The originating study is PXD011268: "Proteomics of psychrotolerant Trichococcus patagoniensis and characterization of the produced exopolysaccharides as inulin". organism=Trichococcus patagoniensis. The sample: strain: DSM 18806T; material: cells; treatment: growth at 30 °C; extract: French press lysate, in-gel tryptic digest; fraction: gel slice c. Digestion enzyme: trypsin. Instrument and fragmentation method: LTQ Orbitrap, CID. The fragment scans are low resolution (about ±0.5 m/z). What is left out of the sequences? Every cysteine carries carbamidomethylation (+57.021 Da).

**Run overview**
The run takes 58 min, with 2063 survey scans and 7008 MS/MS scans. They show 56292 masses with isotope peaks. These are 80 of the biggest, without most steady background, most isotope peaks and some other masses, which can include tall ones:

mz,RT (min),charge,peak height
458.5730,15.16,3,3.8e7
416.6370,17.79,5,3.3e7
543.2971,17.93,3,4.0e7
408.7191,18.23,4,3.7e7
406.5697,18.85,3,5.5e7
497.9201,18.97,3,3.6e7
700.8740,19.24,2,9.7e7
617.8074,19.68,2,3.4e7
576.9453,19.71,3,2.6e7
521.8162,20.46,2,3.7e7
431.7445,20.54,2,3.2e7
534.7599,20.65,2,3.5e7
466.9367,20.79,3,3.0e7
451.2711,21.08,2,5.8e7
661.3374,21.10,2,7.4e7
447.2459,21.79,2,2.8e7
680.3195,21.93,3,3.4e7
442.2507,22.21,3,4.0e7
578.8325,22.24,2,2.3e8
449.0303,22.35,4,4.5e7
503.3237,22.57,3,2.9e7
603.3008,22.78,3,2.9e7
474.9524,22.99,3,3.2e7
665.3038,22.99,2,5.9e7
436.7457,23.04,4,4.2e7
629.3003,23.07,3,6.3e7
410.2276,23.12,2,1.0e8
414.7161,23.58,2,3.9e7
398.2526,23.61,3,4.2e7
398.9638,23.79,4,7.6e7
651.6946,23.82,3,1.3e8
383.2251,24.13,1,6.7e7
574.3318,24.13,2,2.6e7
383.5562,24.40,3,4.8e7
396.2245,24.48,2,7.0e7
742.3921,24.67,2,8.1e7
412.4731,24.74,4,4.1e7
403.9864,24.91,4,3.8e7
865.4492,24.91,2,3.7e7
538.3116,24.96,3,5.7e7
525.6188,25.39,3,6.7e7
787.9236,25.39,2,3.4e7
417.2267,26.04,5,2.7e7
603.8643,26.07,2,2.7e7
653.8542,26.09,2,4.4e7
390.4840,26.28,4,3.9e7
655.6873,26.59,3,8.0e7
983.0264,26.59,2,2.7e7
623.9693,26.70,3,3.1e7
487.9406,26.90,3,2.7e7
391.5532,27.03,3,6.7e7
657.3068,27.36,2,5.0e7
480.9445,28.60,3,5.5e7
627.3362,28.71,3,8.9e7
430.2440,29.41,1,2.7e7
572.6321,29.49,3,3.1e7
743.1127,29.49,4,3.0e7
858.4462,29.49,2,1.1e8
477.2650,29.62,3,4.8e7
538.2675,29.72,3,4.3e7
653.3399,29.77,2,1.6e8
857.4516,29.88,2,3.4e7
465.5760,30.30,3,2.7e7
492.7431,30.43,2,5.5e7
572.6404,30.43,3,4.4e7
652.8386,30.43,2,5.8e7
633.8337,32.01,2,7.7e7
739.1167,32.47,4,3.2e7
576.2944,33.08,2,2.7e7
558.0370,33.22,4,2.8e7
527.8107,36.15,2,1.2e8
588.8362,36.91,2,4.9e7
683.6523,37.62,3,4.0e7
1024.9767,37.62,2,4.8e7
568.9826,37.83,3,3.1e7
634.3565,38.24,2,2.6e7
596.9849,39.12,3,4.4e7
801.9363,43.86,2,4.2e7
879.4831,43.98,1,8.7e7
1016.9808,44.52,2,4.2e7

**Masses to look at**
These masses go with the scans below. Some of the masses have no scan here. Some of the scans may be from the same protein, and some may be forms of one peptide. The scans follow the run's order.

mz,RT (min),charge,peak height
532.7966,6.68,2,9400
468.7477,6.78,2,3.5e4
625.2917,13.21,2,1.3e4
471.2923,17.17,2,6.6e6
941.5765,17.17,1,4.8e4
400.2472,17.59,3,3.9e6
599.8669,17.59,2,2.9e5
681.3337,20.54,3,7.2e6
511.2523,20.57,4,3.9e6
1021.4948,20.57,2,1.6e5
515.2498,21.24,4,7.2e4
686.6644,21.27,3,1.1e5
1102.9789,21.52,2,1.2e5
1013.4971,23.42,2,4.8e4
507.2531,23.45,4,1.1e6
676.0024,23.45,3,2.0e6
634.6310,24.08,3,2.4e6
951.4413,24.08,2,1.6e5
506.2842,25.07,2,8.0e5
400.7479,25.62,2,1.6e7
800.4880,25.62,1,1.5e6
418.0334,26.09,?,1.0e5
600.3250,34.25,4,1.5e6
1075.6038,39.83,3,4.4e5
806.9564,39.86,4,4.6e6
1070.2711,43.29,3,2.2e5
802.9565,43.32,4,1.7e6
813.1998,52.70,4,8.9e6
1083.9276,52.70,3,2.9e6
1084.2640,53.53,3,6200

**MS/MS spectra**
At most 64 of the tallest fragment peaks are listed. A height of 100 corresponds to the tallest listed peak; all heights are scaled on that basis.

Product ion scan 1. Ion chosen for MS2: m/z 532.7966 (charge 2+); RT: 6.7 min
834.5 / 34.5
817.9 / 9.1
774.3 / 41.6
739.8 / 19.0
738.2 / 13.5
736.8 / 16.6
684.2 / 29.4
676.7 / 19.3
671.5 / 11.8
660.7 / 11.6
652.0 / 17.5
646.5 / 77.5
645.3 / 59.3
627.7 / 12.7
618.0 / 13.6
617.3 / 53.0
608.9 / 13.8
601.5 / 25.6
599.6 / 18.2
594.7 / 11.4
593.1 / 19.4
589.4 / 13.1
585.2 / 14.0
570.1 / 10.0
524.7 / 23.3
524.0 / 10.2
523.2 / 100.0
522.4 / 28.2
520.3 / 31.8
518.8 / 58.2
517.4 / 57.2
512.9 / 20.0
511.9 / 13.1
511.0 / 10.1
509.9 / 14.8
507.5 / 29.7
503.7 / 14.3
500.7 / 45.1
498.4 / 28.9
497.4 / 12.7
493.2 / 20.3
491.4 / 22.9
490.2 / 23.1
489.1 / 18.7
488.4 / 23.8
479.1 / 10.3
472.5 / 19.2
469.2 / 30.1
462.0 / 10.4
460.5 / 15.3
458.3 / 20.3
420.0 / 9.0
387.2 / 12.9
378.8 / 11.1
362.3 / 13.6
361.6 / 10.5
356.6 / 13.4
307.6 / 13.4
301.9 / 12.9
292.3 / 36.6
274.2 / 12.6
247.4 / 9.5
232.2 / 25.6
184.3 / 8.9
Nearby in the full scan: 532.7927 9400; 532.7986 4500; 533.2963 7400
Best candidate: KYKPTTNGR
Confidence: 0.50
Competing matches: anything else, 0.50
Matched peaks: 232.2 = y(2); 645.3 = y(6); 469.2 = y(8) 2+; 292.3 = b(2); 517.4 = b(4); 274.2 = b(2)-H2O

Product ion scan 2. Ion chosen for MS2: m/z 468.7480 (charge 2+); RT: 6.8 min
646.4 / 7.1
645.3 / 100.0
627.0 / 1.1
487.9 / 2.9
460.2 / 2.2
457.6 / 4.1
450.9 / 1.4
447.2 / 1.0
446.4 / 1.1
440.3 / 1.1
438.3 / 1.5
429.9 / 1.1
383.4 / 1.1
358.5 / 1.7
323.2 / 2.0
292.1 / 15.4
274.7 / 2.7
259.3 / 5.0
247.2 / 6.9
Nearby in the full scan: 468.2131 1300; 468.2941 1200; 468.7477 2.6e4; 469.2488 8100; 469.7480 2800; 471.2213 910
Best candidate: YKPTTNGR
Confidence: 0.90
Matched peaks: 274.7 = y(5) 2+; 645.3 = y(6); 292.1 = b(2); 646.4 = y(6) 13C

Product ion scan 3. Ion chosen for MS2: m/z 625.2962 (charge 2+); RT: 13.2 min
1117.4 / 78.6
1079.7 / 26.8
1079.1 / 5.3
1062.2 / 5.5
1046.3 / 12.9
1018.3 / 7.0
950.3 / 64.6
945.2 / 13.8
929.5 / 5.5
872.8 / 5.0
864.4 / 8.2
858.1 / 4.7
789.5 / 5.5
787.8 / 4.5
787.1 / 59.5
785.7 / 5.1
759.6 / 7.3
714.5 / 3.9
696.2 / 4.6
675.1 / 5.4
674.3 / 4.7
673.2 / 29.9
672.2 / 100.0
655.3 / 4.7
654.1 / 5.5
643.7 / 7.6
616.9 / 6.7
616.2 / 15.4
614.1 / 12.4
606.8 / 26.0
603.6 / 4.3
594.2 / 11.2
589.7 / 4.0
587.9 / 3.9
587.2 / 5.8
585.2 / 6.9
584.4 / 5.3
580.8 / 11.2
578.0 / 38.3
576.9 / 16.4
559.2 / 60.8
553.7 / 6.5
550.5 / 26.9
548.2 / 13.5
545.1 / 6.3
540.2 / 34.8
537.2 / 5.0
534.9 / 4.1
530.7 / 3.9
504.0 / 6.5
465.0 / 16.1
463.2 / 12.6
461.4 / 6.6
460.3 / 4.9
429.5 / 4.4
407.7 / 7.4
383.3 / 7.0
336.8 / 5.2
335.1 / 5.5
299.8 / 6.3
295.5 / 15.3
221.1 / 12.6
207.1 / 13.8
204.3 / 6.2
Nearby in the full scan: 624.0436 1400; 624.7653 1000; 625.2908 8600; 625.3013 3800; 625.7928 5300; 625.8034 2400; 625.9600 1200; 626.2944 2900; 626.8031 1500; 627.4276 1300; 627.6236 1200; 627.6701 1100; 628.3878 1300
Best candidate: AVEYDPNRTAN
Confidence: 0.99
Matched peaks: 672.2 = y(6); 787.1 = y(7); 950.3 = y(8); 540.2 = y(9) 2+; 589.7 = y(10) 2+; 463.2 = b(4); 578.0 = b(5); 675.1 = b(6); 945.2 = b(8); 1046.3 = b(9); 1117.4 = b(10); 559.2 = b(10) 2+; 580.8 = y(10)-H2O 2+; 616.2 = parent-H2O 2+; 673.2 = y(6) 13C

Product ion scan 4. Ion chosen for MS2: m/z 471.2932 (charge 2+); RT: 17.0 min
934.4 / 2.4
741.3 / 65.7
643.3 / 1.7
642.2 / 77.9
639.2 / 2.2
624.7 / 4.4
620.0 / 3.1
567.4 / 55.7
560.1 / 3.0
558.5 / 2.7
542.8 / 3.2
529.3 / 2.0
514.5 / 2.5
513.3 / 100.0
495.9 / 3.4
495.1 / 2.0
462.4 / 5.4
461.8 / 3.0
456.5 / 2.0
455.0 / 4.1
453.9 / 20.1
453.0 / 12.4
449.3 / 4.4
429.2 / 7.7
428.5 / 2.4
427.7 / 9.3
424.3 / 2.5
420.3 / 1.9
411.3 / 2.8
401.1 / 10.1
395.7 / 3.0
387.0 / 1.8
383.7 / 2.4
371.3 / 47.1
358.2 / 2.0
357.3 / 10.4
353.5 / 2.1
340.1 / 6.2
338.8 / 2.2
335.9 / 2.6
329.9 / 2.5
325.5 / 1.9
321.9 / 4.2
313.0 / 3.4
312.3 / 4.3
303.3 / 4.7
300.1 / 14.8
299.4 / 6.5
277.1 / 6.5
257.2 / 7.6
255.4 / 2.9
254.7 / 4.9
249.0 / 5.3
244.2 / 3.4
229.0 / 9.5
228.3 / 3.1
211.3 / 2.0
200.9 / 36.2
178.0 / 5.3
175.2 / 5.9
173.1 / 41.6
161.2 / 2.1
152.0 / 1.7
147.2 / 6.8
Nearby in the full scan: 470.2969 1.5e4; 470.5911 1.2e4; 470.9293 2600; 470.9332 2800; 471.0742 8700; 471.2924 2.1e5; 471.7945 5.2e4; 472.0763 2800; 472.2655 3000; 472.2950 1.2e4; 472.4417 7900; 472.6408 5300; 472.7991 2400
Best candidate: SLVEPIKR
Confidence: 0.99
Matched peaks: 175.2 = y(1); 303.3 = y(2); 513.3 = y(4); 642.2 = y(5); 741.3 = y(6); 371.3 = y(6) 2+; 427.7 = y(7) 2+; 200.9 = b(2); 300.1 = b(3); 429.2 = b(4); 639.2 = b(6); 411.3 = b(4)-H2O; 173.1 = a(2); 401.1 = a(4); 514.5 = y(4) 13C; 643.3 = y(5) 13C

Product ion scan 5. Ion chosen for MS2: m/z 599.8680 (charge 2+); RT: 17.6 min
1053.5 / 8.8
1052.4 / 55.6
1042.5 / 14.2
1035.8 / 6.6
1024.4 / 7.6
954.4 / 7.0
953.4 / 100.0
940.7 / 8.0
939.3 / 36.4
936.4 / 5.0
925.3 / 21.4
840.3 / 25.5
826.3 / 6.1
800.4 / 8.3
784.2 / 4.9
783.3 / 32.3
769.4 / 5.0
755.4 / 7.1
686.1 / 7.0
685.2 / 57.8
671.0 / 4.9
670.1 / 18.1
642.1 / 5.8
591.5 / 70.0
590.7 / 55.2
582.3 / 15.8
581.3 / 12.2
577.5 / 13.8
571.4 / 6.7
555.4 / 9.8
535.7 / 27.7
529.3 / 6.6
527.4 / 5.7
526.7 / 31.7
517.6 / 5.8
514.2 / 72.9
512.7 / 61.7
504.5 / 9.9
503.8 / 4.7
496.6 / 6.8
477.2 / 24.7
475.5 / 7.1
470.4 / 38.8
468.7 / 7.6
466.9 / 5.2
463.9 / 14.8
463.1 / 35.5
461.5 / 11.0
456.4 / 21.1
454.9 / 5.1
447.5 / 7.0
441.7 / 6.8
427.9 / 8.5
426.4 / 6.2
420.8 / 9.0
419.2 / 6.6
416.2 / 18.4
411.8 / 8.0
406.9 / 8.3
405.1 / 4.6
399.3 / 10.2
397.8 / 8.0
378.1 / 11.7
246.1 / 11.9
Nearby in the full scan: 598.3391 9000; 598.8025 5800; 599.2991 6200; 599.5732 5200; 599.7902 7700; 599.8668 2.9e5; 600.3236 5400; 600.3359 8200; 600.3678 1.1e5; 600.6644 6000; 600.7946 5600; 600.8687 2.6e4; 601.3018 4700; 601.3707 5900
Best candidate: RNKDGVIGIVK
Confidence: 0.99
Matched peaks: 246.1 = y(2); 416.2 = y(4); 529.3 = y(5); 685.2 = y(7); 800.4 = y(8); 1042.5 = y(10); 514.2 = b(4); 670.1 = b(6); 783.3 = b(7); 840.3 = b(8); 420.8 = b(8) 2+; 953.4 = b(9); 477.2 = b(9) 2+; 1052.4 = b(10); 526.7 = b(10) 2+; 936.4 = b(9)-NH3; 755.4 = a(7); 590.7 = parent-H2O 2+; 671.0 = b(6) 13C; 686.1 = y(7) 13C; 784.2 = b(7) 13C; 954.4 = b(9) 13C; 1053.5 = b(10) 13C

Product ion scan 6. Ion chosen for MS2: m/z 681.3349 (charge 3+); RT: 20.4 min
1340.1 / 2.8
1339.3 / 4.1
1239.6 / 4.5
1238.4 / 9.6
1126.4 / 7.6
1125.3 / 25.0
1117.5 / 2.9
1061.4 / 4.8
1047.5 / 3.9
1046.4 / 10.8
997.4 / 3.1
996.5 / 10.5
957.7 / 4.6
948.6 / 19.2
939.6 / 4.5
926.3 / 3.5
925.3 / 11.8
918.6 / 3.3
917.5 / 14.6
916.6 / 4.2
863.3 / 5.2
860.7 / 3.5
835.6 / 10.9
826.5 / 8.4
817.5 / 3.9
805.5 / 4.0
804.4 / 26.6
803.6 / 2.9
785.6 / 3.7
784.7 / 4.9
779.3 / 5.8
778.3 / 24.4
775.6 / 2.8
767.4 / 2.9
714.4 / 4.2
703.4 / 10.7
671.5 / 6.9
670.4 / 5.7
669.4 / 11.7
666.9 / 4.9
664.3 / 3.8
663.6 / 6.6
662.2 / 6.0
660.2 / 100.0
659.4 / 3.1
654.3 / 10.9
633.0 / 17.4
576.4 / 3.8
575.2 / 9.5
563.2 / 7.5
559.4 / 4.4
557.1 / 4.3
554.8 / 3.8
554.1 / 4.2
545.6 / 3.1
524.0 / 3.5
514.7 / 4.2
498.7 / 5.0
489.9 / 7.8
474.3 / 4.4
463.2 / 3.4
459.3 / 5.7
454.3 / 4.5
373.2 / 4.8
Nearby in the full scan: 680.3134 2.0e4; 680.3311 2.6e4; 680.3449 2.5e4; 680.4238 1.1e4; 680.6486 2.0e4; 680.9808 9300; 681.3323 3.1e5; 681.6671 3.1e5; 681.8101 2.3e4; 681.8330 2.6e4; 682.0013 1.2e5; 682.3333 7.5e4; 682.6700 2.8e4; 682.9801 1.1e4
Best candidate: RNM(+15.99)TGSDFAEITKTTPEK
Confidence: 0.99
Matched peaks: 373.2 = y(3); 474.3 = y(4); 575.2 = y(5); 703.4 = y(6); 804.4 = y(7); 917.5 = y(8); 1046.4 = y(9); 1117.5 = y(10); 633.0 = y(11) 2+; 778.3 = b(7); 925.3 = b(8); 996.5 = b(9); 498.7 = b(9) 2+; 1125.3 = b(10); 563.2 = b(10) 2+; 1238.4 = b(11); 835.6 = b(15) 2+; 948.6 = b(17) 2+; 826.5 = b(15)-H2O 2+; 779.3 = b(7) 13C; 805.5 = y(7) 13C; 918.6 = y(8) 13C; 926.3 = b(8) 13C; 997.4 = b(9) 13C; 1047.5 = y(9) 13C; 1126.4 = b(10) 13C

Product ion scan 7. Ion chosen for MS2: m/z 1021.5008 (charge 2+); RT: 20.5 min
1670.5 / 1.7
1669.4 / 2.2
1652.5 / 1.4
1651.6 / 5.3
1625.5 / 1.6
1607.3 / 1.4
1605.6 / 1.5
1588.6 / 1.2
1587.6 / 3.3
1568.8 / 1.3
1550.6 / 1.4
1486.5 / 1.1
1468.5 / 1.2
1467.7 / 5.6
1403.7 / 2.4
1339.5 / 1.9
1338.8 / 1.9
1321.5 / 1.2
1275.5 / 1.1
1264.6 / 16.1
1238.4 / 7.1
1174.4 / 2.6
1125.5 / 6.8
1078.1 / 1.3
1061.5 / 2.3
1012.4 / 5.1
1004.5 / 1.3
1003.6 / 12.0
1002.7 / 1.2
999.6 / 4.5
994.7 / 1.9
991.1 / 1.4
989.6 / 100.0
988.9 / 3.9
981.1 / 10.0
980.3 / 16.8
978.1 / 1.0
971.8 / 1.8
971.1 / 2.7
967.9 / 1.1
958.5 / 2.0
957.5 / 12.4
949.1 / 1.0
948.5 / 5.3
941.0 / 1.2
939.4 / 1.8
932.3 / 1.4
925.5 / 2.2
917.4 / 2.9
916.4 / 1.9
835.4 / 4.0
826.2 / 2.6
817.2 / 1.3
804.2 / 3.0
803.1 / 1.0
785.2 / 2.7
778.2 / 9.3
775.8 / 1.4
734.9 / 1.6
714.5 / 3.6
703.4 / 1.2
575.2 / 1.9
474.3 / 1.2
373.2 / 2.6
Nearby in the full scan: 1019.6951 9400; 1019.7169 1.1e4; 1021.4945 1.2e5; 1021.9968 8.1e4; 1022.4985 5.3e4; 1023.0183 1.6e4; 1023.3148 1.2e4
Same neutral mass as scan 6, at another charge and at about the same time. The peaks in common include scan 6's b(7), b(8), b(10), b(11), b(15) 2+, b(17) 2+, y(3) and y(8).
Best candidate: RNM(+15.99)TGSDFAEITKTTPEK
Confidence: 0.99
Matched peaks: 373.2 = y(3); 917.4 = y(8); 1264.6 = y(11); 778.2 = b(7); 925.5 = b(8); 1125.5 = b(10); 1238.4 = b(11); 1467.7 = b(13); 835.4 = b(15) 2+; 948.5 = b(17) 2+; 1651.6 = b(15)-H2O; 1012.4 = parent-H2O 2+; 1468.5 = b(13) 13C; 1652.5 = b(15)-H2O 13C

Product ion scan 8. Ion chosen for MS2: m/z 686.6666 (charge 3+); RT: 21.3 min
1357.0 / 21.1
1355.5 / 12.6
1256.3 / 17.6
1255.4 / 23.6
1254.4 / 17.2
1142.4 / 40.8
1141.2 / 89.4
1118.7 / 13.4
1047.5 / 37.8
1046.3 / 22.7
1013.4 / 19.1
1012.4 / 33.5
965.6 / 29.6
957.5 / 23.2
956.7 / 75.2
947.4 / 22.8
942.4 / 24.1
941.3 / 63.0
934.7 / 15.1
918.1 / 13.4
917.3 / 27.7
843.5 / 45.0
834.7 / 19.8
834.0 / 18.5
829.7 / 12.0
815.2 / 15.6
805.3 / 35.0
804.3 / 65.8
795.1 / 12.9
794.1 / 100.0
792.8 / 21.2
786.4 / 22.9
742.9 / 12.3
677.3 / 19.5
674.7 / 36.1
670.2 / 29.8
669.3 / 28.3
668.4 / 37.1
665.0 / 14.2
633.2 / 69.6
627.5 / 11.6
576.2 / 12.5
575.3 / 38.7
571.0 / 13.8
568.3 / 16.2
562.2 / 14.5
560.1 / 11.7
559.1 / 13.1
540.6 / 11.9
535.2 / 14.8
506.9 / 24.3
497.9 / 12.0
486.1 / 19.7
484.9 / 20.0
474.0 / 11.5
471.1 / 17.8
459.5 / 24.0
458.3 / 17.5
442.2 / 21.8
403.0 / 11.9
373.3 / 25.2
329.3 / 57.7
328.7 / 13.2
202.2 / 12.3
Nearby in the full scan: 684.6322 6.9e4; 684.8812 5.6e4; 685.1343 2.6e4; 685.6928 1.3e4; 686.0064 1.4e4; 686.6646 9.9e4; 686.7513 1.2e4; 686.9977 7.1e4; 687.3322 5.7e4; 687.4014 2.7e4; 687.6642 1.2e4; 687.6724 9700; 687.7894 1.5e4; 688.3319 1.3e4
Relative to scan 7, the neutral mass is about 15.99 Da heavier. The peaks in common include scan 7's y(8). Shifted by that mass, divided by the ion's charge: that scan's b(7) to 794.1, b(8) to 941.3, b(10) to 1141.2, b(11) to 1254.4, b(15) 2+ to 843.5.
Best candidate: RNM(+31.99)TGSDFAEITKTTPEK
Confidence: 0.85
Competing matches: anything else, 0.15
Matched peaks: 474.0 = y(4); 575.3 = y(5); 804.3 = y(7); 917.3 = y(8); 1046.3 = y(9); 559.1 = y(10) 2+; 633.2 = y(11) 2+; 535.2 = b(4); 794.1 = b(7); 941.3 = b(8); 471.1 = b(8) 2+; 1012.4 = b(9); 506.9 = b(9) 2+; 1141.2 = b(10); 571.0 = b(10) 2+; 1254.4 = b(11); 627.5 = b(11) 2+; 1355.5 = b(12); 792.8 = b(14) 2+; 843.5 = b(15) 2+; 956.7 = b(17) 2+; 562.2 = b(10)-H2O 2+; 947.4 = b(17)-H2O 2+; 373.3 = y(3) or y(10) 3+; 576.2 = y(5) 13C; 795.1 = b(7) 13C; 805.3 = y(7) 13C; 942.4 = b(8) 13C; 1013.4 = b(9) 13C; 1142.4 = b(10) 13C

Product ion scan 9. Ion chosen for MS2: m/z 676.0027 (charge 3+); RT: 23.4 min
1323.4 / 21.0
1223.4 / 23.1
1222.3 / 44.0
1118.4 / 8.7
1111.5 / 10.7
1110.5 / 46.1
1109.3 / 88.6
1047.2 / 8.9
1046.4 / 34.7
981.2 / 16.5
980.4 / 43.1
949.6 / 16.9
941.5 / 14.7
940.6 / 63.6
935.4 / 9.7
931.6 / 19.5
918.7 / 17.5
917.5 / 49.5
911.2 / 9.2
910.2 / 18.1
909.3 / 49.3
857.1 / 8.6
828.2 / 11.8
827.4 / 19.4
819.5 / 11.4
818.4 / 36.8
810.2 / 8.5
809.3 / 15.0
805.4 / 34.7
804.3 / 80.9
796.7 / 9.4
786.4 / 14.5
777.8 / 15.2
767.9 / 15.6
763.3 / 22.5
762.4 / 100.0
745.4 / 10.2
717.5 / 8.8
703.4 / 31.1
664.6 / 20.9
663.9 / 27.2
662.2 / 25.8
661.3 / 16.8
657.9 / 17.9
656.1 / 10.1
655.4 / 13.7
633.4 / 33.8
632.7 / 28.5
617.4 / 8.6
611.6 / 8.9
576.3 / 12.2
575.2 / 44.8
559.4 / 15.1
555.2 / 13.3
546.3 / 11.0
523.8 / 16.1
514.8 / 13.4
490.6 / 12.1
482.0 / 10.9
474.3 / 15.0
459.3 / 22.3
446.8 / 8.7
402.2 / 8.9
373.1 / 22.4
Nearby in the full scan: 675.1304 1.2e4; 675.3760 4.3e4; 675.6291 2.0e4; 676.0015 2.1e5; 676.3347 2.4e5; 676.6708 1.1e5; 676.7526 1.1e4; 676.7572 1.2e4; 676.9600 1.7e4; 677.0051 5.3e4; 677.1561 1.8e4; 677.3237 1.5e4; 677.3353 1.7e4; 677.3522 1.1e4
Compared with scan 6, the neutral mass is about 16.00 Da lighter. Shared peaks include scan 6's y(3), y(4), y(5), y(6), y(7), y(8), y(9) and y(11) 2+. Moved by the same mass, divided by the ion's charge: that scan's b(8) to 909.3, b(9) to 980.4, b(9) 2+ to 490.6, b(10) to 1109.3, b(10) 2+ to 555.2.
Best candidate: RNMTGSDFAEITKTTPEK
Confidence: 0.99
Matched peaks: 373.1 = y(3); 474.3 = y(4); 575.2 = y(5); 703.4 = y(6); 804.3 = y(7); 917.5 = y(8); 459.3 = y(8) 2+; 1046.4 = y(9); 523.8 = y(9) 2+; 559.4 = y(10) 2+; 632.7 = y(11) 2+; 935.4 = y(17) 2+; 402.2 = b(3); 909.3 = b(8); 980.4 = b(9); 490.6 = b(9) 2+; 1109.3 = b(10); 555.2 = b(10) 2+; 1222.3 = b(11); 611.6 = b(11) 2+; 1323.4 = b(12); 662.2 = b(12) 2+; 827.4 = b(15) 2+; 940.6 = b(17) 2+; 786.4 = y(7)-H2O; 767.9 = b(14)-H2O 2+; 818.4 = b(15)-H2O 2+; 762.4 = y(14) 2+ or b(7); 576.3 = y(5) 13C; 805.4 = y(7) 13C; 910.2 = b(8) 13C; 1110.5 = b(10) 13C; 1223.4 = b(11) 13C

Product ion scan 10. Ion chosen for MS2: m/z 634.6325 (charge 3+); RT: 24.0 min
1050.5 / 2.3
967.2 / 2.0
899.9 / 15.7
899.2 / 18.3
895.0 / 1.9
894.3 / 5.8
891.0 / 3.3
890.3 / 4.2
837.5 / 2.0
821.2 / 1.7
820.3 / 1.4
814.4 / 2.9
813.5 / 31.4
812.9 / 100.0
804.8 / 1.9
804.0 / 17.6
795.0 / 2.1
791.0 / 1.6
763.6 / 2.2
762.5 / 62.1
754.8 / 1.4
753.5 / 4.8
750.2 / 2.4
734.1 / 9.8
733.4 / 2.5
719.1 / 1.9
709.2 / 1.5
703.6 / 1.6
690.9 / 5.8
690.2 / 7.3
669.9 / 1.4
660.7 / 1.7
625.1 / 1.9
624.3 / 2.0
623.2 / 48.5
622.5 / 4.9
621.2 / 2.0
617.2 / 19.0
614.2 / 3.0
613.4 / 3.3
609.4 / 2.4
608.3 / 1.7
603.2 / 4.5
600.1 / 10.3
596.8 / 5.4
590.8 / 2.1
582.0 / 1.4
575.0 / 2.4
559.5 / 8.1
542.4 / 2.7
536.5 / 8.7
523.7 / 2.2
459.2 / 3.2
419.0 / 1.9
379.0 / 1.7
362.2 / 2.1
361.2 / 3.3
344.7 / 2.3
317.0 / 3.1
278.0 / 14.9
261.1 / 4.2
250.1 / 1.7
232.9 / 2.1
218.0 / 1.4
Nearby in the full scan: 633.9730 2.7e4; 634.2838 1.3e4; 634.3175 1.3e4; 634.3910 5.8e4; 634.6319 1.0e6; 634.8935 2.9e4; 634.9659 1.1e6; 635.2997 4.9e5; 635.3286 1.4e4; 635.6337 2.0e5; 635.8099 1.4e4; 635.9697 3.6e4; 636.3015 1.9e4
Against scan 9, the neutral mass is about 124.11 Da lighter. The peaks in common include scan 9's y(8) 2+ and y(10) 2+. Shifted by that mass, divided by the ion's charge: that scan's b(3) to 278.0 (b(2) here), b(12) 2+ to 600.1 (b(11) 2+ here).
Best candidate: NM(+31.99)TGSDFAEITKTTPEK
Confidence: 0.90
Matched peaks: 459.2 = y(8) 2+; 559.5 = y(10) 2+; 734.1 = y(13) 2+; 762.5 = y(14) 2+; 812.9 = y(15) 2+; 278.0 = b(2); 600.1 = b(11) 2+; 804.0 = y(15)-H2O 2+; 536.5 = y(15)-H2O 3+; 261.1 = b(2)-NH3

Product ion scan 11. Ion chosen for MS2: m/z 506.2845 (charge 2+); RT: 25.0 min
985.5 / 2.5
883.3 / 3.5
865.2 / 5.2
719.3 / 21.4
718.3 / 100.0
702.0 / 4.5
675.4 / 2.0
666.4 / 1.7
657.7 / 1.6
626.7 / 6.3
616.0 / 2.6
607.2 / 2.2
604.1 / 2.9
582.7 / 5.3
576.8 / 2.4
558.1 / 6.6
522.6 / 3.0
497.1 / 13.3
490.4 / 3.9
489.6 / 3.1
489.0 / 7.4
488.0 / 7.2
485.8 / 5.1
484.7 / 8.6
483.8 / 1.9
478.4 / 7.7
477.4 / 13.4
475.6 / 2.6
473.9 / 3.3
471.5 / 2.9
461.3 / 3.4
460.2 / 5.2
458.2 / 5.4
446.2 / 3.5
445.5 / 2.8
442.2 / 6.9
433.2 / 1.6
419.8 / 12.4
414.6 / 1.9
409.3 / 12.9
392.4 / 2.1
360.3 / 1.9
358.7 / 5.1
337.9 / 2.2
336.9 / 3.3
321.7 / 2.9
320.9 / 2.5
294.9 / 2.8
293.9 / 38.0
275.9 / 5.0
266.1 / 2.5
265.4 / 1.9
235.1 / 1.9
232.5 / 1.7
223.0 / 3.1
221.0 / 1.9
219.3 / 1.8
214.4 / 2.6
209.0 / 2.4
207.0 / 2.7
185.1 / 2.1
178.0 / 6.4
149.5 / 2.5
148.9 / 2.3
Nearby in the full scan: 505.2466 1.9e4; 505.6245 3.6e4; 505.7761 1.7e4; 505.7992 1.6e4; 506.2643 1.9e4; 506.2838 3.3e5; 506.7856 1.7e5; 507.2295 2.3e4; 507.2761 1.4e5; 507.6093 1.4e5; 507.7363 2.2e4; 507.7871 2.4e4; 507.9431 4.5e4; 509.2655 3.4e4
Best candidate: AYRVIDFK
Confidence: 0.55
Competing matches: anything else, 0.45
Matched peaks: 293.9 = y(2); 409.3 = y(3); 235.1 = b(2); 490.4 = b(4); 718.3 = b(6); 207.0 = a(2); 497.1 = parent-H2O 2+; 719.3 = b(6) 13C

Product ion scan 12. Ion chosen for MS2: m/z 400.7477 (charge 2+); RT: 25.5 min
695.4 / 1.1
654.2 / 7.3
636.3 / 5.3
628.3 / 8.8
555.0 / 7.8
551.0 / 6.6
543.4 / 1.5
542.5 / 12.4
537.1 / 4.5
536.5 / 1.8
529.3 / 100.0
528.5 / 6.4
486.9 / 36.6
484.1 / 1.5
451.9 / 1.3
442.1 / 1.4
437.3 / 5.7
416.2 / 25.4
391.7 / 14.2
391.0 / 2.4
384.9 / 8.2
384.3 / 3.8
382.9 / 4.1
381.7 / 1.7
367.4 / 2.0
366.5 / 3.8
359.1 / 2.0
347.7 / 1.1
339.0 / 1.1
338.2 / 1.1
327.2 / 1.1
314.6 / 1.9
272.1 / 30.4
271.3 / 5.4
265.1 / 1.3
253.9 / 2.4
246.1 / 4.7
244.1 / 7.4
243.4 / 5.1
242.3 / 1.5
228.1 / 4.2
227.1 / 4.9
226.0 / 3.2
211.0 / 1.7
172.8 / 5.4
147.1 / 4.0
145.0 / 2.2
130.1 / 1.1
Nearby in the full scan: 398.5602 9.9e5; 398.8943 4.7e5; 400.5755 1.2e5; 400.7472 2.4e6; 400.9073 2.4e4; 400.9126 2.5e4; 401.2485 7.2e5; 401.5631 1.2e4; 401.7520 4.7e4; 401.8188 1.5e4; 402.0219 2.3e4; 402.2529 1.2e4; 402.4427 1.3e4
Relative to scan 5, the neutral mass is about 398.24 Da lighter. Recurring here: scan 5's y(2), y(4) and y(5). Shifted by that mass: scan 5's b(6) to 272.1 (b(3) here), b(7) to 384.9 (b(4) here), b(10) to 654.2 (b(7) here).
Best candidate: DGVIGIVK
Confidence: 0.99
Matched peaks: 147.1 = y(1); 246.1 = y(2); 416.2 = y(4); 529.3 = y(5); 628.3 = y(6); 172.8 = b(2); 272.1 = b(3); 384.9 = b(4); 654.2 = b(7); 253.9 = b(3)-H2O; 537.1 = b(6)-H2O; 636.3 = b(7)-H2O; 145.0 = a(2); 244.1 = a(3); 391.7 = parent-H2O 2+

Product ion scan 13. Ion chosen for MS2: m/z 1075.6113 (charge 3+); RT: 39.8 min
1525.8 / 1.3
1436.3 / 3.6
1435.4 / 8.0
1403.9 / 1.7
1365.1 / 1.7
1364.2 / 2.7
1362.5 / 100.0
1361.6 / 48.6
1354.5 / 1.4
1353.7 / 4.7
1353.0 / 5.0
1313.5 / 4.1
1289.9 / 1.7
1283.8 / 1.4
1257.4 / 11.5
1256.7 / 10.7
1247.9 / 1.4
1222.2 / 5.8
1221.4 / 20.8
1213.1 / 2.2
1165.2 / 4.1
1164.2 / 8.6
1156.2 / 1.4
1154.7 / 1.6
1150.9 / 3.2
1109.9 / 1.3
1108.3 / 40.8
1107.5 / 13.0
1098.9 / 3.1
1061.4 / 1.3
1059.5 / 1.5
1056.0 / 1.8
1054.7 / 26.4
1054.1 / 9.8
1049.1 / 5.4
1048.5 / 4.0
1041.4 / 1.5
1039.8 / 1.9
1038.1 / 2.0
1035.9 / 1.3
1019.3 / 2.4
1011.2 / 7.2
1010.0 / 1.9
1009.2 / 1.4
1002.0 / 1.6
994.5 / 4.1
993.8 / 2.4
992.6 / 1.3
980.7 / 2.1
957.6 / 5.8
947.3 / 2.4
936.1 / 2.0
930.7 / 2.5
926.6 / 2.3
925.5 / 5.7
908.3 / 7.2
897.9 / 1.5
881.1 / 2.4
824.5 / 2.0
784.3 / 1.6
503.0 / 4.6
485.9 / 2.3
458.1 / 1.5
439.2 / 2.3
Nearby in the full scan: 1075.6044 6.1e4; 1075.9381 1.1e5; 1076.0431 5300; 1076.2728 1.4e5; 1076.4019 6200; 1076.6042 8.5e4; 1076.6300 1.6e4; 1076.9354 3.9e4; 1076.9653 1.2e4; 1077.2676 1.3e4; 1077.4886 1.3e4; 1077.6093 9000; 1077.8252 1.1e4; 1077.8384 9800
Best candidate: IGNAM(+15.99)PLANIPVGTVIHNIETKPGKGGQLIR
Confidence: 0.99
Matched peaks: 925.5 = y(9); 824.5 = y(15) 2+; 930.7 = y(17) 2+; 1107.5 = y(21) 2+; 1164.2 = y(22) 2+; 1221.4 = y(23) 2+; 1256.7 = y(24) 2+; 1361.6 = y(26) 2+; 1435.4 = y(27) 2+; 503.0 = b(5); 1011.2 = b(10); 485.9 = b(5)-NH3; 994.5 = b(10)-NH3; 926.6 = y(9) 13C

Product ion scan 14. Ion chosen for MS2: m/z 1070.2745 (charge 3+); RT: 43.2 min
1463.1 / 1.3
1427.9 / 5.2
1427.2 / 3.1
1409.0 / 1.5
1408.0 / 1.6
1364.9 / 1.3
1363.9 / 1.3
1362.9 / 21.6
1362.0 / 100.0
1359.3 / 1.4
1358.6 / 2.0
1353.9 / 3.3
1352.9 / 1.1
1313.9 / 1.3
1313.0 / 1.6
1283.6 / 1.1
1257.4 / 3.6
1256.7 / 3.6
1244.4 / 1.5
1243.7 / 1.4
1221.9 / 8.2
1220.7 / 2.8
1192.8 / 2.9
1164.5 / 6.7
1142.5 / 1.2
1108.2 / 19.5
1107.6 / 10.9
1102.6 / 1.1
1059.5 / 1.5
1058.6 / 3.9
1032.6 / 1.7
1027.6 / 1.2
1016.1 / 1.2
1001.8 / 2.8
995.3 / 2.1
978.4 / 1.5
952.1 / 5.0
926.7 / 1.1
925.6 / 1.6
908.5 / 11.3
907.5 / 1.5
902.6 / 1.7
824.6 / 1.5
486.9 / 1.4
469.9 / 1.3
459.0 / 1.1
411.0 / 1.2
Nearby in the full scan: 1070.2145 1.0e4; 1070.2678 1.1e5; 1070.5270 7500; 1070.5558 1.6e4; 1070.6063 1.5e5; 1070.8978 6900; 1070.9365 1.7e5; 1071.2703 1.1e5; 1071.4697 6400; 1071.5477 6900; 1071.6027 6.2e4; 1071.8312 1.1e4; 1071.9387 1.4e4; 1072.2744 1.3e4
Relative to scan 13, the neutral mass is about 16.01 Da lighter. Recurring here: that scan's y(21) 2+, y(22) 2+, y(24) 2+ and y(26) 2+. Moved by the same mass, divided by the ion's charge: scan 13's b(10) to 995.3, y(27) 2+ to 1427.2.
Best candidate: IGNAMPLANIPVGTVIHNIETKPGKGGQLIR
Confidence: 0.90
Matched peaks: 1107.6 = y(21) 2+; 1164.5 = y(22) 2+; 1256.7 = y(24) 2+; 1362.0 = y(26) 2+; 1427.2 = y(27) 2+; 952.1 = y(27) 3+; 995.3 = b(10); 1220.7 = a(13); 908.5 = y(26) 3+ or y(9)-NH3

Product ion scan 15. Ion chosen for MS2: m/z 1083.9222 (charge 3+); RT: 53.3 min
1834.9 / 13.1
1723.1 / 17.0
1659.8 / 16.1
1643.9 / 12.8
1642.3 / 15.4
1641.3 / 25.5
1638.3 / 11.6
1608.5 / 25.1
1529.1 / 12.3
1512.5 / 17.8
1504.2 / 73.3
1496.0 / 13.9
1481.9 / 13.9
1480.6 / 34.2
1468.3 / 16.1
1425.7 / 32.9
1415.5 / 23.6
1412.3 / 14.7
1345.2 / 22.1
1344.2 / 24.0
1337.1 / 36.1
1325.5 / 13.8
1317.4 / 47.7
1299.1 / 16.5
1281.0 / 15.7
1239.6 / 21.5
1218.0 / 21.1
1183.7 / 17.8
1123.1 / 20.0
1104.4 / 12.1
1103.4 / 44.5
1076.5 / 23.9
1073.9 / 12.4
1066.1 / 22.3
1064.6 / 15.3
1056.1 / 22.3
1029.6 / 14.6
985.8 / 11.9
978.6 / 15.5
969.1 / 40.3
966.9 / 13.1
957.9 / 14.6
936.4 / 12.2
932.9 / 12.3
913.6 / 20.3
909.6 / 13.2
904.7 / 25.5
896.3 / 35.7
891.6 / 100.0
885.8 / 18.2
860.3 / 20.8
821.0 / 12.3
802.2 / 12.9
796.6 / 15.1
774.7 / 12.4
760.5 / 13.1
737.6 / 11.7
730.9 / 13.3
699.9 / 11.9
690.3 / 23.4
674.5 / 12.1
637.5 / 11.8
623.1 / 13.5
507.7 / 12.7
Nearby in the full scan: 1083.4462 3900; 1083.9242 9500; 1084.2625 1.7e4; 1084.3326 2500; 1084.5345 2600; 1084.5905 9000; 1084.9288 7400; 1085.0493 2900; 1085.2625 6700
Best candidate: AVEYDPNRTANIALIQYVDGIKTYIIAPK
Confidence: 0.90
Matched peaks: 1103.4 = y(10); 1317.4 = y(12); 1480.6 = y(13); 1608.5 = y(14); 1834.9 = y(16); 1337.1 = y(24) 2+; 891.6 = y(24) 3+; 1344.2 = b(12); 1415.5 = b(13); 966.9 = b(17) 2+; 1073.9 = b(19) 2+; 1468.3 = b(26) 2+; 1504.2 = b(27) 2+; 957.9 = b(17)-H2O 2+; 821.0 = b(15) 2+ or y(22) 3+; 1104.4 = y(10) 13C; 1345.2 = b(12) 13C

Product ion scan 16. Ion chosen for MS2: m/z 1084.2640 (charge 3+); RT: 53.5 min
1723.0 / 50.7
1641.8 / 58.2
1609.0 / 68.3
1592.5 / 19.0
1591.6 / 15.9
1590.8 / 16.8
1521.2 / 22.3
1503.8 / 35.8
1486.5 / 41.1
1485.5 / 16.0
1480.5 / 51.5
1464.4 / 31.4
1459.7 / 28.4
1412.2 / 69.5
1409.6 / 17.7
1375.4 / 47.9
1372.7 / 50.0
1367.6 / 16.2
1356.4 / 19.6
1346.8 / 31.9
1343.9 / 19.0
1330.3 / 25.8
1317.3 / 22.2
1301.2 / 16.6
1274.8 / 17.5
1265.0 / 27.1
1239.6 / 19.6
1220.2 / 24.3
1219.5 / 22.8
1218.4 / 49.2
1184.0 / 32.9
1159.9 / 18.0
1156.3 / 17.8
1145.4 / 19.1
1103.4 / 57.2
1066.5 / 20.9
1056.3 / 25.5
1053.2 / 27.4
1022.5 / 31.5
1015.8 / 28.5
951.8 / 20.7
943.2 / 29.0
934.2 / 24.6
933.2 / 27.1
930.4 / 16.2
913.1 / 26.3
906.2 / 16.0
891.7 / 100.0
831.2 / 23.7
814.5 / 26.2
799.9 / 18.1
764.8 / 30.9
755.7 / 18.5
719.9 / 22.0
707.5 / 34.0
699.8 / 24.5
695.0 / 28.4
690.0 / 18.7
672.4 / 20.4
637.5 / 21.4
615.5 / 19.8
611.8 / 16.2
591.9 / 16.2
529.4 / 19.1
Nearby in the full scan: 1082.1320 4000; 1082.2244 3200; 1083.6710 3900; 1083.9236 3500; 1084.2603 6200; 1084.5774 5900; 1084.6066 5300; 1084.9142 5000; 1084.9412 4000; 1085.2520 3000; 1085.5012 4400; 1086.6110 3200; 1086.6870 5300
Best candidate: AVEYDPNRTANIALIQYVDGIKTYIIAPK at M+1
Confidence: 0.75
Competing matches: anything else, 0.25
Matched peaks: 933.2 = y(8); 1103.4 = y(10); 1218.4 = y(11); 1317.3 = y(12); 1480.5 = y(13); 891.7 = y(24) 3+; 764.8 = b(14) 2+; 1641.8 = b(15); 1412.2 = b(25) 2+; 1503.8 = b(27) 2+; 755.7 = b(14)-H2O 2+; 1219.5 = y(11) 13C

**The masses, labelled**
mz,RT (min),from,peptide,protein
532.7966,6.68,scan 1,KYKPTTNGR (uncertain),"rplB, if the peptide is right"
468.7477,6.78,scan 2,YKPTTNGR,rplB
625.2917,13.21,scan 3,AVEYDPNRTAN,rplB
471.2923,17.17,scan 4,SLVEPIKR,rplB
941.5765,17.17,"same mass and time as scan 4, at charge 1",SLVEPIKR,rplB
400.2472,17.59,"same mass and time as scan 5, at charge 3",RNKDGVIGIVK,rplB
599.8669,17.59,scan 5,RNKDGVIGIVK,rplB
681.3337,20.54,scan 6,RNM(+15.99)TGSDFAEITKTTPEK,rplB
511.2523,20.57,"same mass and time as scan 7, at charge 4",RNM(+15.99)TGSDFAEITKTTPEK,rplB
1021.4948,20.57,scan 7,RNM(+15.99)TGSDFAEITKTTPEK,rplB
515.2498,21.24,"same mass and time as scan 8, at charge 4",RNM(+31.99)TGSDFAEITKTTPEK,rplB
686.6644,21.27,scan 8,RNM(+31.99)TGSDFAEITKTTPEK,rplB
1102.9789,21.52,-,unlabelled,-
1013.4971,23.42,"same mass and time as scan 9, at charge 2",RNMTGSDFAEITKTTPEK,rplB
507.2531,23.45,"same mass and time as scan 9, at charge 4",RNMTGSDFAEITKTTPEK,rplB
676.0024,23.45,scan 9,RNMTGSDFAEITKTTPEK,rplB
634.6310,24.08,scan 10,NM(+31.99)TGSDFAEITKTTPEK,rplB
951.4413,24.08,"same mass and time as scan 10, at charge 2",NM(+31.99)TGSDFAEITKTTPEK,rplB
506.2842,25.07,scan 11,AYRVIDFK (uncertain),"rplB, if the peptide is right"
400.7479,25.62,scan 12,DGVIGIVK,rplB
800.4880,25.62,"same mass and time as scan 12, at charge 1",DGVIGIVK,rplB
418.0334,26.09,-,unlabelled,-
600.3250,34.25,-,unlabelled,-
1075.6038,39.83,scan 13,IGNAM(+15.99)PLANIPVGTVIHNIETKPGKGGQLIR,rplB
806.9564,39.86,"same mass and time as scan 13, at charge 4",IGNAM(+15.99)PLANIPVGTVIHNIETKPGKGGQLIR,rplB
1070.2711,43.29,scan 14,IGNAMPLANIPVGTVIHNIETKPGKGGQLIR,rplB
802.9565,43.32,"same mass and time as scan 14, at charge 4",IGNAMPLANIPVGTVIHNIETKPGKGGQLIR,rplB
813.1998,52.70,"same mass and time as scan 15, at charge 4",AVEYDPNRTANIALIQYVDGIKTYIIAPK,rplB
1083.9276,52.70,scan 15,AVEYDPNRTANIALIQYVDGIKTYIIAPK,rplB
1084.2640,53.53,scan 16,AVEYDPNRTANIALIQYVDGIKTYIIAPK at M+1 (uncertain),"rplB, if the peptide is right"

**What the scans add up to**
- Scans 2, 3, 4, 5, 6, 7, 8, 9, 10, 12, 13, 14 and 15: 9 peptides of Large ribosomal subunit protein uL2 (rplB, A0A2T5IPC1). These scans cover residues 6-39, 69-108 and 126-156 of its 276 residues. Scans 1, 11 and 16 may belong here too.